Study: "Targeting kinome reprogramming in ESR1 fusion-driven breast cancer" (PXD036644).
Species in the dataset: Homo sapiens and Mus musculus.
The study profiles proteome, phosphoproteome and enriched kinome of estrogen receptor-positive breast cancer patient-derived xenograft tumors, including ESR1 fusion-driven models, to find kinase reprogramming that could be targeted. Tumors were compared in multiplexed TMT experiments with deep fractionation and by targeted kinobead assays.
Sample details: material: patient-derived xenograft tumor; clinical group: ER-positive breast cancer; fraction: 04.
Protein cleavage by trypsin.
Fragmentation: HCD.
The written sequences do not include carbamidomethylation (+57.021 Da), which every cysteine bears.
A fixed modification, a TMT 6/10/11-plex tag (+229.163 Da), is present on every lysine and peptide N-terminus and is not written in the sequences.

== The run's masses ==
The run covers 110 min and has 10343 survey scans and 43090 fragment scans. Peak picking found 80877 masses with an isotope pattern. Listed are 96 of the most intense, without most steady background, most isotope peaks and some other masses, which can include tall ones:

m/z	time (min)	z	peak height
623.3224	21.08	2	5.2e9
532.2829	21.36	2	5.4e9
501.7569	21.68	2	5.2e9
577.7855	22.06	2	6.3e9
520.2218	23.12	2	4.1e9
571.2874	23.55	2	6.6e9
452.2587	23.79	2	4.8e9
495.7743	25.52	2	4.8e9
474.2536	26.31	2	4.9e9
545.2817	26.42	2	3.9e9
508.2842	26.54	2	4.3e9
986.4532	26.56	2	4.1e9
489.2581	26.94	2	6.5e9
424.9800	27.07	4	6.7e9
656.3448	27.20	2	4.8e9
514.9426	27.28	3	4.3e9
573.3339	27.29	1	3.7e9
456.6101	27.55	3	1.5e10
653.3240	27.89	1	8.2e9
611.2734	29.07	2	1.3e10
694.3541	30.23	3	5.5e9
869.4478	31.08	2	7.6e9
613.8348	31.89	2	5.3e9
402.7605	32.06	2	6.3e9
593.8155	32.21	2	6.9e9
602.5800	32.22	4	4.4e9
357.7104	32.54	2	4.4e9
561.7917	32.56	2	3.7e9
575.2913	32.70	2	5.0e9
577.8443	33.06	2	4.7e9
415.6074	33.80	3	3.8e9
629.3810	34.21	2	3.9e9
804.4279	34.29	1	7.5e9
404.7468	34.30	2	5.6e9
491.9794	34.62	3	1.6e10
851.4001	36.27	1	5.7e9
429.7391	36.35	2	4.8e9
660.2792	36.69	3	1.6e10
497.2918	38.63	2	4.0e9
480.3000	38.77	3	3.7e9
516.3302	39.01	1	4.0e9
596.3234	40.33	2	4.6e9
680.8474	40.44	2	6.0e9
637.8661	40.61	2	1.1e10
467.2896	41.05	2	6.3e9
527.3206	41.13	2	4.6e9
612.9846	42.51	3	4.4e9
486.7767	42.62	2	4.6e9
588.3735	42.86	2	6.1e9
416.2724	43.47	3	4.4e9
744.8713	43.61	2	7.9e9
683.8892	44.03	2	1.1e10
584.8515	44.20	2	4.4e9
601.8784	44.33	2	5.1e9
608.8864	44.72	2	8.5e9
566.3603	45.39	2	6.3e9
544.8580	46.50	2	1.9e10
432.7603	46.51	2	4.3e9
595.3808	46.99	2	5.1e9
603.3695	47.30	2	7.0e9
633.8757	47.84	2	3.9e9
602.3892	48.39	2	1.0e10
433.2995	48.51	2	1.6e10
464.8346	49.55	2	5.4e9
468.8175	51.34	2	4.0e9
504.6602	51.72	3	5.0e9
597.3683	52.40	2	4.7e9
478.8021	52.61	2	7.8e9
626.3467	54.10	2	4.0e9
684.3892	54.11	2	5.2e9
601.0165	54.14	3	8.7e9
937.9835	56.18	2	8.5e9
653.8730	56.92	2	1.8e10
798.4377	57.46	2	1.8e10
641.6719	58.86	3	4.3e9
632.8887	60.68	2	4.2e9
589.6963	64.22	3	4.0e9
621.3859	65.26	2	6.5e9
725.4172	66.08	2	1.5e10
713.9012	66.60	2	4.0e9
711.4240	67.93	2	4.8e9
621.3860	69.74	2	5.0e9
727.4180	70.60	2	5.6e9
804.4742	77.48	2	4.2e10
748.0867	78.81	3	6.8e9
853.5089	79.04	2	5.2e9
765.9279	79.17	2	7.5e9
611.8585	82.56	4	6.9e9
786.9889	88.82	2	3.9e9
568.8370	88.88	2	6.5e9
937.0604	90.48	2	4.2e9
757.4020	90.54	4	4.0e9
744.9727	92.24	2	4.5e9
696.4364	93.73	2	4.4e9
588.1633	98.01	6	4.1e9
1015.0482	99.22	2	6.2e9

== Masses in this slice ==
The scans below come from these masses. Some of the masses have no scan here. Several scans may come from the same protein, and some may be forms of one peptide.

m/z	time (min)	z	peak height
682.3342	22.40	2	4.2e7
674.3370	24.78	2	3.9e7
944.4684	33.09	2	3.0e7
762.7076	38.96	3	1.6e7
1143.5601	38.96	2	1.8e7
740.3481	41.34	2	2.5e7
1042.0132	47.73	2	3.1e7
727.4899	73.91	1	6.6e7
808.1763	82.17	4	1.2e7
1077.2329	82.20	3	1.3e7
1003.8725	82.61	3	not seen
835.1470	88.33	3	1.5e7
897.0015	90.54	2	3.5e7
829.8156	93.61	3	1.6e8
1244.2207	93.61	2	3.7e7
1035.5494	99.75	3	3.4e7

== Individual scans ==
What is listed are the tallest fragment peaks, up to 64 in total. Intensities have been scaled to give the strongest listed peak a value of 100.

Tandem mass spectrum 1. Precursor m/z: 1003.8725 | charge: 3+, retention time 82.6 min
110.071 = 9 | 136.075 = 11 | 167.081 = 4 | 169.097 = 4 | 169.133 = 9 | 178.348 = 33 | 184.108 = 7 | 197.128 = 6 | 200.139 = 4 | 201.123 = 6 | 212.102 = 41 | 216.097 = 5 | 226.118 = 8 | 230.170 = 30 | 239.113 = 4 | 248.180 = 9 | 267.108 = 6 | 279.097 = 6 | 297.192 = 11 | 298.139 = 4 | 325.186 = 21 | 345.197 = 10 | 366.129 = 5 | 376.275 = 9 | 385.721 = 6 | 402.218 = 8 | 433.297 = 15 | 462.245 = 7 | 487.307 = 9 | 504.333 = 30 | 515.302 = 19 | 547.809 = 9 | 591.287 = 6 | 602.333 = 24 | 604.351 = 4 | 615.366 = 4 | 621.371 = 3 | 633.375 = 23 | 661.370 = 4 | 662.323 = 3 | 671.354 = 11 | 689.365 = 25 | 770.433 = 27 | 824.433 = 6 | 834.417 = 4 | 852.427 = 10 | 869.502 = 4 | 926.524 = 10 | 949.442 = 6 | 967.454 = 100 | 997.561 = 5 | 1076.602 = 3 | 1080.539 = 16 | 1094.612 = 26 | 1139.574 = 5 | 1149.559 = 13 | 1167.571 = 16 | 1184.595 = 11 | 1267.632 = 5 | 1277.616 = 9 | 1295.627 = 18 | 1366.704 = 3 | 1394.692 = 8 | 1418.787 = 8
Proposed peptides:
  DGLSSYDLSQVPVPNLPAGVHEAGK with an M+1 precursor, probability 0.99
Assignments:
  967.454 b7
  212.102 internal-PN
  504.333 y3
  230.170 intact tag
  770.433 y5
  1094.612 y9
  689.365 b5
  602.333 b4
  633.375 y4
  325.186 internal-QVP
  515.302 b3
  1295.627 b10
  1167.571 b9
  1080.539 b8
  433.297 y2
  1149.559 b9-H2O
  671.354 b5-H2O
  136.075 immonium Y
  926.524 y7
  852.427 b6
  345.197 b1
  169.133 internal-VP-CO
  1277.616 b10-H2O
  487.307 a3
  547.809 y9(2+)
  376.275 y1
  110.071 immonium H
  402.218 b2
  226.118 internal-PAG
  1394.692 b11
  1418.787 y12
  184.108 internal-PN-CO
  462.245 internal-PAGVH
  385.721 y5(2+)
  267.108 internal-HE
  824.433 a6
  949.442 b7-H2O
  197.128 internal-VP
  201.123 internal-LS
  591.287 internal-PAGVHE
  279.097 internal-YD
  1267.632 a10
  366.129 internal-SYD
  216.097 internal-SQ
  997.561 y8
  1139.574 a9
  169.097 internal-PA
  661.370 y11(2+)
  239.113 internal-HE-CO
  834.417 b6-H2O
  869.502 y6
  604.351 y10(2+)
  615.366 y4-H2O
  1076.602 y9-H2O
  1366.704 a11

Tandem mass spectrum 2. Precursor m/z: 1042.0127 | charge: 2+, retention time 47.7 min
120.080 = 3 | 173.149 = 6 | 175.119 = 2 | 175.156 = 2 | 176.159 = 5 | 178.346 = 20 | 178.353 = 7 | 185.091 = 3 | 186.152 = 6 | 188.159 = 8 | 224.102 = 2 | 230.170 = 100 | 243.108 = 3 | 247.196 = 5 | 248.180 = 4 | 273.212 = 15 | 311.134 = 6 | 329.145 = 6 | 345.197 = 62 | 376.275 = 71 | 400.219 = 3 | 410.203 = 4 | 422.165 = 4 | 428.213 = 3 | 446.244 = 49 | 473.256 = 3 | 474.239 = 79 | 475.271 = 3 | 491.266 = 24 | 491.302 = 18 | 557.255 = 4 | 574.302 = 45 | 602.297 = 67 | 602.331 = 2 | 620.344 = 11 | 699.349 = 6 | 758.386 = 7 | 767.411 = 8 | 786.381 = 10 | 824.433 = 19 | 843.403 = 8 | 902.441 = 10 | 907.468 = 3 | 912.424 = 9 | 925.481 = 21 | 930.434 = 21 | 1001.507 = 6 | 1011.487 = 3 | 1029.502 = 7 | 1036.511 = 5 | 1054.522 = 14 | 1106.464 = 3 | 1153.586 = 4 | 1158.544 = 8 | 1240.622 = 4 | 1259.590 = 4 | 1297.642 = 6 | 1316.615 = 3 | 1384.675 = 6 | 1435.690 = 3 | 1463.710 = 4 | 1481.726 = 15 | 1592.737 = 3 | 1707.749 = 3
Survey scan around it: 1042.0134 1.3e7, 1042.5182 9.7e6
Proposed peptides:
  DEQPSGSVETGFEDK, probability 0.99
Assignments:
  230.170 intact tag
  474.239 b2
  376.275 y1
  602.297 b3
  345.197 b1
  446.244 a2
  574.302 a3
  925.481 y6
  930.434 b7
  824.433 y5
  491.302 y2
  1481.726 y12
  1054.522 y7
  620.344 y3
  902.441 a7
  786.381 b5
  912.424 b7-H2O
  1158.544 b9
  843.403 b6
  767.411 y4
  1029.502 b8
  758.386 a5
  699.349 b4
  1297.642 y10
  329.145 internal-PSGS
  1001.507 a8
  1384.675 y11
  1036.511 y7-H2O
  1153.586 y8
  1259.590 b10
  557.255 internal-PSGSVE
  1240.622 y9
  1707.749 b14
  1316.615 b11
  1011.487 b8-H2O
  120.080 immonium F
  428.213 internal-PSGSV
  185.091 internal-PS
  1592.737 b13
  907.468 y6-H2O
  602.331 y3-H2O

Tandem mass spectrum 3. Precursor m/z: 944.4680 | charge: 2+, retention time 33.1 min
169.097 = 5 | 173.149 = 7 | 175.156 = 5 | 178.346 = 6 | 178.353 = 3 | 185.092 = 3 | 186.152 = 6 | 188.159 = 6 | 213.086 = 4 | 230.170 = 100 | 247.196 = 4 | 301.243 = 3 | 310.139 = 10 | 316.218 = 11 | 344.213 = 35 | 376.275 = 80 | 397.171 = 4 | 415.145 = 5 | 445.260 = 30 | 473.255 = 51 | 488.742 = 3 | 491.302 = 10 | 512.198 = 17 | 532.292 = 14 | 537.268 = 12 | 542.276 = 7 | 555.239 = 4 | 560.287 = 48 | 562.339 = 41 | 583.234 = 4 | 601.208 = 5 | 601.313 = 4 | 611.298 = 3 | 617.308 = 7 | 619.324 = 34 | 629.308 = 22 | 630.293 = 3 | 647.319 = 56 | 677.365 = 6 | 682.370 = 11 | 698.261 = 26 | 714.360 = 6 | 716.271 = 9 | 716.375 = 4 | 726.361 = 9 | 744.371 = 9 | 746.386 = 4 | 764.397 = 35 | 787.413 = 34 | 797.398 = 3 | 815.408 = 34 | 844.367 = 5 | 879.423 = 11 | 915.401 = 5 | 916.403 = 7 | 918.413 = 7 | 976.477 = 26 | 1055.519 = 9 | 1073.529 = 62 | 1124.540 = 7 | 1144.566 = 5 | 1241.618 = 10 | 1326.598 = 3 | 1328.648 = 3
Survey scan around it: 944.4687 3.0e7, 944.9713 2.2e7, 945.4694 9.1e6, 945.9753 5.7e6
Proposed peptides:
  NESSPAPPDSDADK, probability 0.99
Assignments:
  230.170 intact tag
  376.275 y1
  1073.529 y8
  647.319 b4
  473.255 b2
  560.287 b3
  562.339 y3
  344.213 b1
  764.397 y5
  787.413 a6
  619.324 a4
  815.408 b6
  445.260 a2
  976.477 y7
  629.308 b4-H2O
  512.198 internal-PPDSD
  532.292 a3
  537.268 y8(2+)
  879.423 y6
  316.218 a1
  491.302 y2
  310.139 internal-PPD
  1241.618 y10
  726.361 b5-H2O
  744.371 b5
  1055.519 y8-H2O
  1124.540 b9
  542.276 b3-H2O
  677.365 y4
  601.208 internal-PDSDAD
  415.145 internal-PDSD
  169.097 internal-PA
  1144.566 y9
  213.086 internal-PD
  716.375 a5
  746.386 y5-H2O
  397.171 internal-PPDS
  583.234 internal-PPDSDA
  1326.598 b11
  797.398 b6-H2O
  630.293 b4-NH3
  1328.648 y11
  488.742 y7(2+)
  185.092 internal-SP

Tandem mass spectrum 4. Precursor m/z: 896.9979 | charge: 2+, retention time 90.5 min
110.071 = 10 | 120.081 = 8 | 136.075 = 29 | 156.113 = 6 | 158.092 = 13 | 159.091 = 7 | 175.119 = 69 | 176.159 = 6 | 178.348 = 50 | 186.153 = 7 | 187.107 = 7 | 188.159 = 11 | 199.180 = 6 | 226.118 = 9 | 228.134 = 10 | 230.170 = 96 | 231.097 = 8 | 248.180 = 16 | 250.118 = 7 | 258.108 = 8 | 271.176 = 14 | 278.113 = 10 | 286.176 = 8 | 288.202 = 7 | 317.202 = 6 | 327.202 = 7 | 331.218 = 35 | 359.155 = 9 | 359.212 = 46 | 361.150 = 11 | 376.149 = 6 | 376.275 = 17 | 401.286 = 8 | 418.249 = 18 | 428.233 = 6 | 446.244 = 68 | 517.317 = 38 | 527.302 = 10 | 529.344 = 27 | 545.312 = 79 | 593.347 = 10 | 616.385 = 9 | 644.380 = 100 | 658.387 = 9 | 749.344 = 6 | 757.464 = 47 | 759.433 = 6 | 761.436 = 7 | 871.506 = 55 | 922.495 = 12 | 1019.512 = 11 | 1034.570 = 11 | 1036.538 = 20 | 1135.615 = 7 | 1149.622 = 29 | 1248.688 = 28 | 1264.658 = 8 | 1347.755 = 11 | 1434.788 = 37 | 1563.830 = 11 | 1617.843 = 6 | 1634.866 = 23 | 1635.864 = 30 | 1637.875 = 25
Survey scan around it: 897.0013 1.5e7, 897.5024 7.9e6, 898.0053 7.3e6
Proposed peptides:
  ESVVINYTEQLLR, probability 0.99
Assignments:
  644.380 b4
  230.170 intact tag
  545.312 b3
  175.119 y1
  446.244 b2
  871.506 b6
  757.464 b5
  359.212 b1
  517.317 a3
  1434.788 y12
  331.218 a1
  1149.622 y9
  136.075 immonium Y
  1248.688 y10
  529.344 y4
  1036.538 y8
  418.249 a2
  271.176 y2-NH3
  158.092 y1-NH3
  922.495 y7
  1347.755 y11
  1034.570 b7
  1019.512 y8-NH3
  527.302 b3-H2O
  278.113 internal-NY
  228.134 internal-IN
  359.155 internal-TEQ
  616.385 a4
  658.387 y5
  231.097 internal-TE
  258.108 internal-EQ
  1264.658 b9
  286.176 internal-SVV
  401.286 y3
  288.202 y2
  187.107 internal-SV
  250.118 internal-NY-CO
  1135.615 b8
  327.202 internal-VIN
  428.233 b2-H2O
  759.433 y6

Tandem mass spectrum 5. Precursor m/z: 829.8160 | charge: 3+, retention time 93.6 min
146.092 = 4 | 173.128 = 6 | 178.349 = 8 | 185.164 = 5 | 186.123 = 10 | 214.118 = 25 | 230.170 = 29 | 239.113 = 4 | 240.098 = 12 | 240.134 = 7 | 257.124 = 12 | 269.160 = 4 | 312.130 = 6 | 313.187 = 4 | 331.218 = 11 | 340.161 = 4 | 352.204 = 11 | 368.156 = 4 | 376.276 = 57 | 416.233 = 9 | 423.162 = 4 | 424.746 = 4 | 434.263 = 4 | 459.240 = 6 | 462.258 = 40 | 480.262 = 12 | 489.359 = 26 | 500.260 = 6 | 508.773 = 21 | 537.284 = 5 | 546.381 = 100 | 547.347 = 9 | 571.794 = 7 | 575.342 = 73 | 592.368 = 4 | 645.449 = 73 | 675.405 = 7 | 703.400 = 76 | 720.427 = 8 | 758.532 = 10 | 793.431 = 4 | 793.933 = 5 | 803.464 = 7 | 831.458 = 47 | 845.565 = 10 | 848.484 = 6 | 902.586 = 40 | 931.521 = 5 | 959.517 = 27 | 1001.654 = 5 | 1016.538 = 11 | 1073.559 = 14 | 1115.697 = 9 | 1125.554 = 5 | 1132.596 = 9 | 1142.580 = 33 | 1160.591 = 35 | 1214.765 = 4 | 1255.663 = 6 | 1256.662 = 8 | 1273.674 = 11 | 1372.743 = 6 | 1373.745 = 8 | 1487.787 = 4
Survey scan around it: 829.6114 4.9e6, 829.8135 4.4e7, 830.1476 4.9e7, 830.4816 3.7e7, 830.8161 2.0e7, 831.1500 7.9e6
Proposed peptides:
  TMIQQQGGSIVNVGSIVGLK, probability 0.99
Assignments:
  546.381 y3
  703.400 b4
  575.342 b3
  645.449 y4
  376.276 y1
  831.458 b5
  462.258 b2
  902.586 y7
  1160.591 b9
  1142.580 b9-H2O
  230.170 intact tag
  959.517 b6
  489.359 y2
  214.118 internal-VN
  1073.559 b8
  257.124 internal-QQ
  331.218 b1
  1273.674 b10
  1016.538 b7
  186.123 internal-VN-CO
  758.532 y5
  845.565 y6
  1132.596 a9
  547.347 a3
  1115.697 y9
  1256.662 b10-H2O iso1
  1373.745 b11 iso1
  803.464 a5
  675.405 a4
  1372.743 b11
  1255.663 b10-H2O
  1001.654 y8
  931.521 a6
  434.263 a2
  313.187 internal-VNV
  1214.765 y10

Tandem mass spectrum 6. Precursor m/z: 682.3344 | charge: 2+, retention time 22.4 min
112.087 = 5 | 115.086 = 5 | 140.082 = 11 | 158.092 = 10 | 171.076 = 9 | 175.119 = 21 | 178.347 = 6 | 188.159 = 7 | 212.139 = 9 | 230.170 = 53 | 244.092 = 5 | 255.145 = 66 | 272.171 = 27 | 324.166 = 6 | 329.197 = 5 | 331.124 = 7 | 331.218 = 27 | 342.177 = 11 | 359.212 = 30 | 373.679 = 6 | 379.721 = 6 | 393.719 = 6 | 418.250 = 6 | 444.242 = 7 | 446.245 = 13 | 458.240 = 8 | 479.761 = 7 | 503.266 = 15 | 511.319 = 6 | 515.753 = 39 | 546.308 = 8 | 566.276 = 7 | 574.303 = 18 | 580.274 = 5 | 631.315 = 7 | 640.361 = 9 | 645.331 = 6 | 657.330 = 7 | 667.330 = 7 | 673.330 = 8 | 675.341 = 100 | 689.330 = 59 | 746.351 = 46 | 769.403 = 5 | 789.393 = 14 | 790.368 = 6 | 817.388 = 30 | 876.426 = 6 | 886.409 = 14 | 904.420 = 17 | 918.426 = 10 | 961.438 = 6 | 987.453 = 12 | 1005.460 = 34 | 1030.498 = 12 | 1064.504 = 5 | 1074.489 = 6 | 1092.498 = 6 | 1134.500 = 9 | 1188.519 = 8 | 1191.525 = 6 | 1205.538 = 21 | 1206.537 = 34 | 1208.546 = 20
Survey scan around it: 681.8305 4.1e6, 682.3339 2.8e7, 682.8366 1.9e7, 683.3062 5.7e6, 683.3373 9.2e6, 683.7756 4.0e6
Proposed peptides:
  ESGADGASTSPR, probability 0.99
Assignments:
  675.341 y7
  255.145 y2-NH3
  689.330 b5
  230.170 intact tag
  746.351 b6
  1005.460 b9
  817.388 b7
  359.212 b1
  272.171 y2
  331.218 a1
  175.119 y1
  574.303 b4
  904.420 b8
  503.266 b3
  886.409 b8-H2O
  789.393 a7
  446.245 b2
  987.453 b9-H2O
  342.177 y3-NH3
  158.092 y1-NH3
  918.426 y10
  673.330 precursor-H2O(2+)
  546.308 a4
  657.330 y7-H2O
  331.124 internal-SGAD
  876.426 a8
  418.250 a2
  790.368 y8
  1074.489 b10-H2O
  1092.498 b10
  112.087 immonium R-NH3
  1064.504 a10
  244.092 internal-GAD

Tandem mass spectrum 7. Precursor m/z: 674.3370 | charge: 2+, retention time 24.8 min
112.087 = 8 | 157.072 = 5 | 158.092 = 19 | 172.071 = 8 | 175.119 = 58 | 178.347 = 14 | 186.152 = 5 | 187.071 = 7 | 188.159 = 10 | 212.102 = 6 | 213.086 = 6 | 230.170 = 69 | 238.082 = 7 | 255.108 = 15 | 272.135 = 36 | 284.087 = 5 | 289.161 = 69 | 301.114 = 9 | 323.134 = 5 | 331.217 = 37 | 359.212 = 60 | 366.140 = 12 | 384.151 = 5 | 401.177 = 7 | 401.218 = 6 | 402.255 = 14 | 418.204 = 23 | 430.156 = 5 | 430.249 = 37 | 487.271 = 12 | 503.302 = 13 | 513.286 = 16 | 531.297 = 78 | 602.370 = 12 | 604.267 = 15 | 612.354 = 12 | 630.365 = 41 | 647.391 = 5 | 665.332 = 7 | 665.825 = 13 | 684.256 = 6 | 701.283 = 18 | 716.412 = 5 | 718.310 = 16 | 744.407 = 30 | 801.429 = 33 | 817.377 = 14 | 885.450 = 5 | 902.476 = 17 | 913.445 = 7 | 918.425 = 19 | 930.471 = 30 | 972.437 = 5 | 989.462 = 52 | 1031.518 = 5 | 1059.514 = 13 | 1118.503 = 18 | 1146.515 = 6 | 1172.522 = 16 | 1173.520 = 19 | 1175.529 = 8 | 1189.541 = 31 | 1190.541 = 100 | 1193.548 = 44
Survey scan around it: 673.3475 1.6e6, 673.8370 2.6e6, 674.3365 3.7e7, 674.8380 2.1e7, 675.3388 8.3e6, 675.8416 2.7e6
Proposed peptides:
  EATVNGEENR, probability 0.99
Assignments:
  531.297 b3
  289.161 y2
  230.170 intact tag
  359.212 b1
  175.119 y1
  989.462 y9
  630.365 b4
  430.249 b2
  331.217 a1
  272.135 y2-NH3
  801.429 b6
  930.471 b7
  744.407 b5
  418.204 y3
  158.092 y1-NH3
  918.425 y8
  701.283 y6-NH3
  902.476 a7
  718.310 y6
  513.286 b3-H2O
  604.267 y5
  817.377 y7
  402.255 a2
  503.302 a3
  1059.514 b8
  665.825 precursor-NH3(2+)
  612.354 b4-H2O
  602.370 a4
  301.114 internal-NGE
  112.087 immonium R-NH3
  172.071 internal-NG
  665.332 precursor-H2O(2+)
  913.445 b7-NH3
  187.071 internal-GE
  401.177 y3-NH3
  972.437 y9-NH3
  716.412 a5
  1031.518 a8
  430.156 internal-NGEE

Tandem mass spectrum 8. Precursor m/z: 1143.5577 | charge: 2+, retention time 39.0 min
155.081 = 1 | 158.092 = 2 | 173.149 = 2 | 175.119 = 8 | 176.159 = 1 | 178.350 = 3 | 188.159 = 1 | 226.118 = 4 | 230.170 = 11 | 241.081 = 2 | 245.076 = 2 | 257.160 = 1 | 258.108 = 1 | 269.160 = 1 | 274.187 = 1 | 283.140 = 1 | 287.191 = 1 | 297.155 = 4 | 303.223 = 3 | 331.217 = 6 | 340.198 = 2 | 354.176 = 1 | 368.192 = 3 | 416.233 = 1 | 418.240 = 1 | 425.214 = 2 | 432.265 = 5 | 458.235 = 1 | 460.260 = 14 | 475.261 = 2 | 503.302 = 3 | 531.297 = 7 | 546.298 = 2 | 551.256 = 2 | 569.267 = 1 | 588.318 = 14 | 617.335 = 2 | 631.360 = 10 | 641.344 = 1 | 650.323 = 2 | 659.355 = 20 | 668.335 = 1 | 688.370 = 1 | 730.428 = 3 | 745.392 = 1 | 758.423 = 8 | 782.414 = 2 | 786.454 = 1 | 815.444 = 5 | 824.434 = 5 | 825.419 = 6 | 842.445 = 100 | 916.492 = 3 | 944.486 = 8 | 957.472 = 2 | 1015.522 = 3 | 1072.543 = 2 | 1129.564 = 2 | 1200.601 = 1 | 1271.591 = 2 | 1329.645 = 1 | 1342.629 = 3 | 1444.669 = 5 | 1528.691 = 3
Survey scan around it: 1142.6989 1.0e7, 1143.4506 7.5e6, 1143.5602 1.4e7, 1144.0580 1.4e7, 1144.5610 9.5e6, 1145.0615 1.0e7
Proposed peptides:
  TEAGAVGEAGGAEDPGAAAGGSVR, probability 0.99
Assignments:
  842.445 y10
  659.355 b5
  460.260 b2
  588.318 b4
  230.170 intact tag
  631.360 a5
  758.423 b6
  175.119 y1
  944.486 b8
  531.297 b3
  825.419 y10-NH3
  331.217 b1
  824.434 y10-H2O
  1444.669 b14
  432.265 a2
  815.444 b7
  297.155 internal-PGAA
  226.118 internal-PGA
  730.428 a6
  303.223 a1
  1528.691 y18
  1015.522 b9
  916.492 a8
  368.192 internal-PGAAA
  1342.629 y16
  503.302 a3
  1129.564 b11
  475.261 y5
  245.076 internal-ED
  546.298 y6
  1271.591 y15
  617.335 y7
  957.472 y11
  1072.543 b10
  158.092 y1-NH3
  425.214 internal-PGAAAG
  155.081 internal-PG
  1200.601 b12
  274.187 y2
  257.160 y2-NH3
  458.235 y5-NH3
  418.240 y4
  1329.645 b13
  688.370 y8
  745.392 y9
  641.344 b5-H2O
  258.108 internal-EAG

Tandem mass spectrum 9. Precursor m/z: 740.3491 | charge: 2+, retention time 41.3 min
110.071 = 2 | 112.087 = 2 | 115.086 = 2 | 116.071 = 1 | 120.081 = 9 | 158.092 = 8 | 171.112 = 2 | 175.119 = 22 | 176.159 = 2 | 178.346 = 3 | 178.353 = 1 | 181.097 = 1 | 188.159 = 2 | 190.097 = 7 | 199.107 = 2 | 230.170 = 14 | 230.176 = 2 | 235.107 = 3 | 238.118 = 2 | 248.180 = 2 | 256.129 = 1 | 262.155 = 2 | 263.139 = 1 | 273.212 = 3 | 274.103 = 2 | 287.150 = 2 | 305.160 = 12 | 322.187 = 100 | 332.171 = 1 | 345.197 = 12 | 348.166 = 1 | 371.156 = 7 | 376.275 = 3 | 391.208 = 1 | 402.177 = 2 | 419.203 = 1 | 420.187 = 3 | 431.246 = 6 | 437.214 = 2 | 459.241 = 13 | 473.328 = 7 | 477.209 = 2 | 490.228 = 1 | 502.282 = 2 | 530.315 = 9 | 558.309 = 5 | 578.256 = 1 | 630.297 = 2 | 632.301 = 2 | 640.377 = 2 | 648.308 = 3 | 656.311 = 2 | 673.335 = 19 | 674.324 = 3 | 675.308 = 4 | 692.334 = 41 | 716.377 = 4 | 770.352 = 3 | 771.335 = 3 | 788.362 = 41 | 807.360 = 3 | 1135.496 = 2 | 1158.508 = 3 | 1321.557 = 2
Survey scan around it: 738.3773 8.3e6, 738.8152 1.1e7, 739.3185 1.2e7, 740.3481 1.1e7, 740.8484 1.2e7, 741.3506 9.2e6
Proposed peptides:
  DNVDDPTGN[Deamidated]FR, probability 0.99
Assignments:
  322.187 y2
  692.334 y6
  788.362 b5
  175.119 y1
  673.335 b4
  230.170 intact tag
  459.241 b2
  345.197 b1
  305.160 y2-NH3
  120.081 immonium F
  530.315 a3
  158.092 y1-NH3
  371.156 internal-DPTG
  431.246 a2
  558.309 b3
  675.308 y6-NH3
  1158.508 b9
  771.335 b5-NH3
  674.324 y6-H2O
  807.360 y7
  770.352 b5-H2O
  420.187 y3-NH3
  171.112 internal-PT-CO
  477.209 y4-NH3
  112.087 immonium R-NH3
  656.311 b4-NH3
  274.103 internal-TGN[Deamidated]
  199.107 internal-PT
  1135.496 y10
  238.118 internal-PTG-H2O
  437.214 y3
  578.256 y5-NH3
  181.097 internal-PT-H2O
  256.129 internal-PTG
  419.203 y3-H2O

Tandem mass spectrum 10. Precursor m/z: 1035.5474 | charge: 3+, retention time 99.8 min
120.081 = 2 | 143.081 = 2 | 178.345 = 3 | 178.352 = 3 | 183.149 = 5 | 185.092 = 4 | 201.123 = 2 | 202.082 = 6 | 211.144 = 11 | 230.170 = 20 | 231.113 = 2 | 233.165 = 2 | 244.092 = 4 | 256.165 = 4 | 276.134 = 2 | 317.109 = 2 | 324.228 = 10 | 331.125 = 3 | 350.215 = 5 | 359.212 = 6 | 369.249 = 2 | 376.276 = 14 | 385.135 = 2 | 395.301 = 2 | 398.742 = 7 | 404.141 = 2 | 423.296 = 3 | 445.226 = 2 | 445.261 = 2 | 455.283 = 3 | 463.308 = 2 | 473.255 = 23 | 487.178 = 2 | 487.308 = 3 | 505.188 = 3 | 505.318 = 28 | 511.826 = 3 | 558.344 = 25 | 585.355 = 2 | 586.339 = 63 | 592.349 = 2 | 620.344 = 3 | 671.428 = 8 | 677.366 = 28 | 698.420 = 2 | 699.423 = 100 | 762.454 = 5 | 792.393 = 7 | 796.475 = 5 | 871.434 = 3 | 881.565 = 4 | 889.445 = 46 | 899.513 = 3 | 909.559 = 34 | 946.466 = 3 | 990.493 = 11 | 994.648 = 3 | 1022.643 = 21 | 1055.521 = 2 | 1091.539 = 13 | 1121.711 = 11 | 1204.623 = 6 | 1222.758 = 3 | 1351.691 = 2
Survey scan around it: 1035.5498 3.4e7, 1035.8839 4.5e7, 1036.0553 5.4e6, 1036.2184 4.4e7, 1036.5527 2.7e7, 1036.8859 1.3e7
Proposed peptides:
  ENIIPLLVTSNSDQFLTTPDGDEK, probability 0.99
Assignments:
  699.423 b4
  586.339 b3
  889.445 y6
  909.559 b6
  677.366 y4
  505.318 y2
  558.344 a3
  473.255 b2
  1022.643 b7
  230.170 intact tag
  376.276 y1
  1091.539 y8
  1121.711 b8
  990.493 y7
  211.144 internal-IP
  324.228 internal-IIP
  671.428 a4
  792.393 y5
  202.082 internal-SN
  1204.623 y9
  359.212 b1
  183.149 internal-IP-CO
  796.475 b5
  881.565 a6
  244.092 internal-DQ
  1222.758 b9
  423.296 internal-PLLV
  871.434 y6-H2O
  994.648 a7
  487.308 y2-H2O
  620.344 y3
  331.125 internal-SDQ
  445.226 y6(2+)
  317.109 internal-NSD
  201.123 internal-VT
  385.135 internal-PDGD
  120.081 immonium F
  404.141 internal-SNSD
  445.261 a2
  276.134 internal-QF
  1351.691 y10

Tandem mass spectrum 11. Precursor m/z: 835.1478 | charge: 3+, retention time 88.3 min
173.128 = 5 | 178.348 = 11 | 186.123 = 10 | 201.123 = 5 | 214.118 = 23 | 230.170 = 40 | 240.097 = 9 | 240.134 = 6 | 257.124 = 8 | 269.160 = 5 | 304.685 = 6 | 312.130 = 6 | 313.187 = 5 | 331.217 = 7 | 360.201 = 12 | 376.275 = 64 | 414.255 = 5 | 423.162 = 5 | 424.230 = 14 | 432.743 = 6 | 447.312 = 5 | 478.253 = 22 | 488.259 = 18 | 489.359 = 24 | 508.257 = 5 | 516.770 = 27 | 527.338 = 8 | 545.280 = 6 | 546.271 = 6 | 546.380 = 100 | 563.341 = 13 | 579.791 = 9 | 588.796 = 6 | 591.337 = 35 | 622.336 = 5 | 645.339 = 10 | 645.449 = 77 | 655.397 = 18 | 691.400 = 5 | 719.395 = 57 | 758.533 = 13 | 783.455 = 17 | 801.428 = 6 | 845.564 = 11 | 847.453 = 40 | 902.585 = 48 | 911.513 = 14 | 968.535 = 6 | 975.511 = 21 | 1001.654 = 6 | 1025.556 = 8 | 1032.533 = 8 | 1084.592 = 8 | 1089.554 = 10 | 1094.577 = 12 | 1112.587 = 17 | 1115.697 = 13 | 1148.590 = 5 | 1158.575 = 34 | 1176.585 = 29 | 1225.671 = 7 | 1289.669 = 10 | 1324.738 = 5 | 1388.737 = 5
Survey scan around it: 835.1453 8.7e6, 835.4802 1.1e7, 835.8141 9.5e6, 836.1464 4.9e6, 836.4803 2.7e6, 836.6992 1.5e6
Against scan 5, the neutral mass is about 16.00 Da heavier. Recurring here: that scan's y2, y3, y4, y5, y6, y7, y8 and y9. Shifted by that mass: that scan's b2 to 478.253, b3 to 591.337, b4 to 719.395, b5 to 847.453, b6 to 975.511.
Proposed peptides:
  TM[Oxidation]IQQQGGSIVNVGSIVGLK, probability 0.99
Assignments:
  546.380 y3
  645.449 y4
  376.275 y1
  719.395 b4
  902.585 y7
  230.170 intact tag
  847.453 b5
  591.337 b3
  1158.575 b9-H2O
  1176.585 b9
  489.359 y2
  214.118 internal-VN
  478.253 b2
  975.511 b6
  655.397 b4-CH4SO
  783.455 b5-CH4SO
  1112.587 b9-CH4SO
  911.513 b6-CH4SO
  758.533 y5
  1115.697 y9
  563.341 a3
  845.564 y6
  1089.554 b8
  1289.669 b10
  186.123 internal-VN-CO
  257.124 internal-QQ
  1032.533 b7
  1025.556 b8-CH4SO
  527.338 b3-CH4SO
  1225.671 b10-CH4SO
  331.217 b1
  968.535 b7-CH4SO
  1001.654 y8
  1388.737 b11
  173.128 internal-SI-CO
  313.187 internal-VNV
  691.400 a4
  201.123 internal-SI
  1324.738 b11-CH4SO
  1148.590 a9
  414.255 b2-CH4SO

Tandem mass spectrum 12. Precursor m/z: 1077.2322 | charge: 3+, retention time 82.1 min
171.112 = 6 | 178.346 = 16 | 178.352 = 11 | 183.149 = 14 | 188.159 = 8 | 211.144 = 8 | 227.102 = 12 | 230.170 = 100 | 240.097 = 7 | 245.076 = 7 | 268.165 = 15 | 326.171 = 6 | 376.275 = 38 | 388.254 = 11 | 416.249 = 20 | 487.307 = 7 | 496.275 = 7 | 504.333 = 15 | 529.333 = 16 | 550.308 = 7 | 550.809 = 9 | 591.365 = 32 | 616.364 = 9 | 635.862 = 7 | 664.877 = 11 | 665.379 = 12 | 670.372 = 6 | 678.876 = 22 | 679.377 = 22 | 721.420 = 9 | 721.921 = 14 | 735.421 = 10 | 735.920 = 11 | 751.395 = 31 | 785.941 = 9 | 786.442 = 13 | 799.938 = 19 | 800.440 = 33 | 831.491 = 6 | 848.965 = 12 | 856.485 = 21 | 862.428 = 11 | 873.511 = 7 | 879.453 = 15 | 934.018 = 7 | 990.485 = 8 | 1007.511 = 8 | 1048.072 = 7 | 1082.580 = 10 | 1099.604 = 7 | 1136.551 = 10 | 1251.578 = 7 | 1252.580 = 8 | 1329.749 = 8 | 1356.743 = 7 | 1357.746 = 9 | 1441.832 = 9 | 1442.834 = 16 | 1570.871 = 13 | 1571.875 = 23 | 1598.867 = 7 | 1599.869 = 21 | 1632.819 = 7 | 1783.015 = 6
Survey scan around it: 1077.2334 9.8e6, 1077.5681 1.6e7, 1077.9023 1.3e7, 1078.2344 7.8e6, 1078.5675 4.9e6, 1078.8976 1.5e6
Proposed peptides:
  WLSTRPEVASIEPLGLDEQQCSQK, probability 0.99
Assignments:
  230.170 intact tag
  376.275 y1
  800.440 b12(2+) iso1
  591.365 y3
  751.395 y4
  1571.875 a12 iso1
  679.377 b10(2+) iso1
  678.876 b10(2+)
  856.485 b5-NH3
  416.249 b1
  799.938 b12(2+)
  529.333 b2
  879.453 y5
  504.333 y2
  268.165 internal-PLG
  183.149 internal-PL-CO
  1570.871 a12
  227.102 internal-PE
  862.428 y5-NH3
  388.254 a1
  735.920 b11(2+) iso1
  1082.580 b7-NH3
  1136.551 y7
  735.421 b11(2+)
  616.364 b3
  1357.746 b10 iso1
  990.485 y6-NH3
  211.144 internal-PL
  1007.511 y6
  1252.580 y8 iso1
  1356.743 b10
  245.076 internal-DE
  496.275 internal-PLGLD
  1598.867 b12
  1251.578 y8
  873.511 b5
  1099.604 b7
  487.307 y2-NH3
  550.308 b7(2+)
  326.171 internal-PEV
  171.112 internal-VA

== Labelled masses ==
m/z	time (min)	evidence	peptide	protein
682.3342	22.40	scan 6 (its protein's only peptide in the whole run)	ESGADGASTSPR	TADA3 (rests on one peptide)
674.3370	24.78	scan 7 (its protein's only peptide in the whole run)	EATVNGEENR	TBL1X (rests on one peptide)
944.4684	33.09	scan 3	NESSPAPPDSDADK	SMG8
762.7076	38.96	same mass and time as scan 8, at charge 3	TEAGAVGEAGGAEDPGAAAGGSVR	SMG8
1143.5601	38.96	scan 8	TEAGAVGEAGGAEDPGAAAGGSVR	SMG8
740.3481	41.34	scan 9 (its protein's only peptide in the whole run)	DNVDDPTGN[Deamidated]FR	LMAN2 (rests on one peptide)
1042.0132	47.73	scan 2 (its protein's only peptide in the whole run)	DEQPSGSVETGFEDK	MTPAP (rests on one peptide)
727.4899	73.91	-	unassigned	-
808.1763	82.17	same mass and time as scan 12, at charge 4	WLSTRPEVASIEPLGLDEQQCSQK	NUP210
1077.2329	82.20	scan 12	WLSTRPEVASIEPLGLDEQQCSQK	NUP210
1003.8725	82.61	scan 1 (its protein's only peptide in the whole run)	DGLSSYDLSQVPVPNLPAGVHEAGK with an M+1 precursor	ARNT2 (rests on one peptide)
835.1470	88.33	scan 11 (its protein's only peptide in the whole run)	TM[Oxidation]IQQQGGSIVNVGSIVGLK	CBR4 (rests on one peptide)
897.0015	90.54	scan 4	ESVVINYTEQLLR	MAP3K1
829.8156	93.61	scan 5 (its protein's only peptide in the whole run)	TMIQQQGGSIVNVGSIVGLK	CBR4 (rests on one peptide)
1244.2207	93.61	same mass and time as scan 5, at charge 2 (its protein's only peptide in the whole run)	TMIQQQGGSIVNVGSIVGLK	CBR4 (rests on one peptide)
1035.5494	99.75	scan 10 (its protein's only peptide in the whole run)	ENIIPLLVTSNSDQFLTTPDGDEK	TAPT1 (rests on one peptide)

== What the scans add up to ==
- Scans 3 and 8: 2 peptides of Nonsense-mediated mRNA decay factor SMG8 (SMG8, Q8ND04, Homo sapiens). These scans cover residues 94-117 and 665-678 of its 991 residues.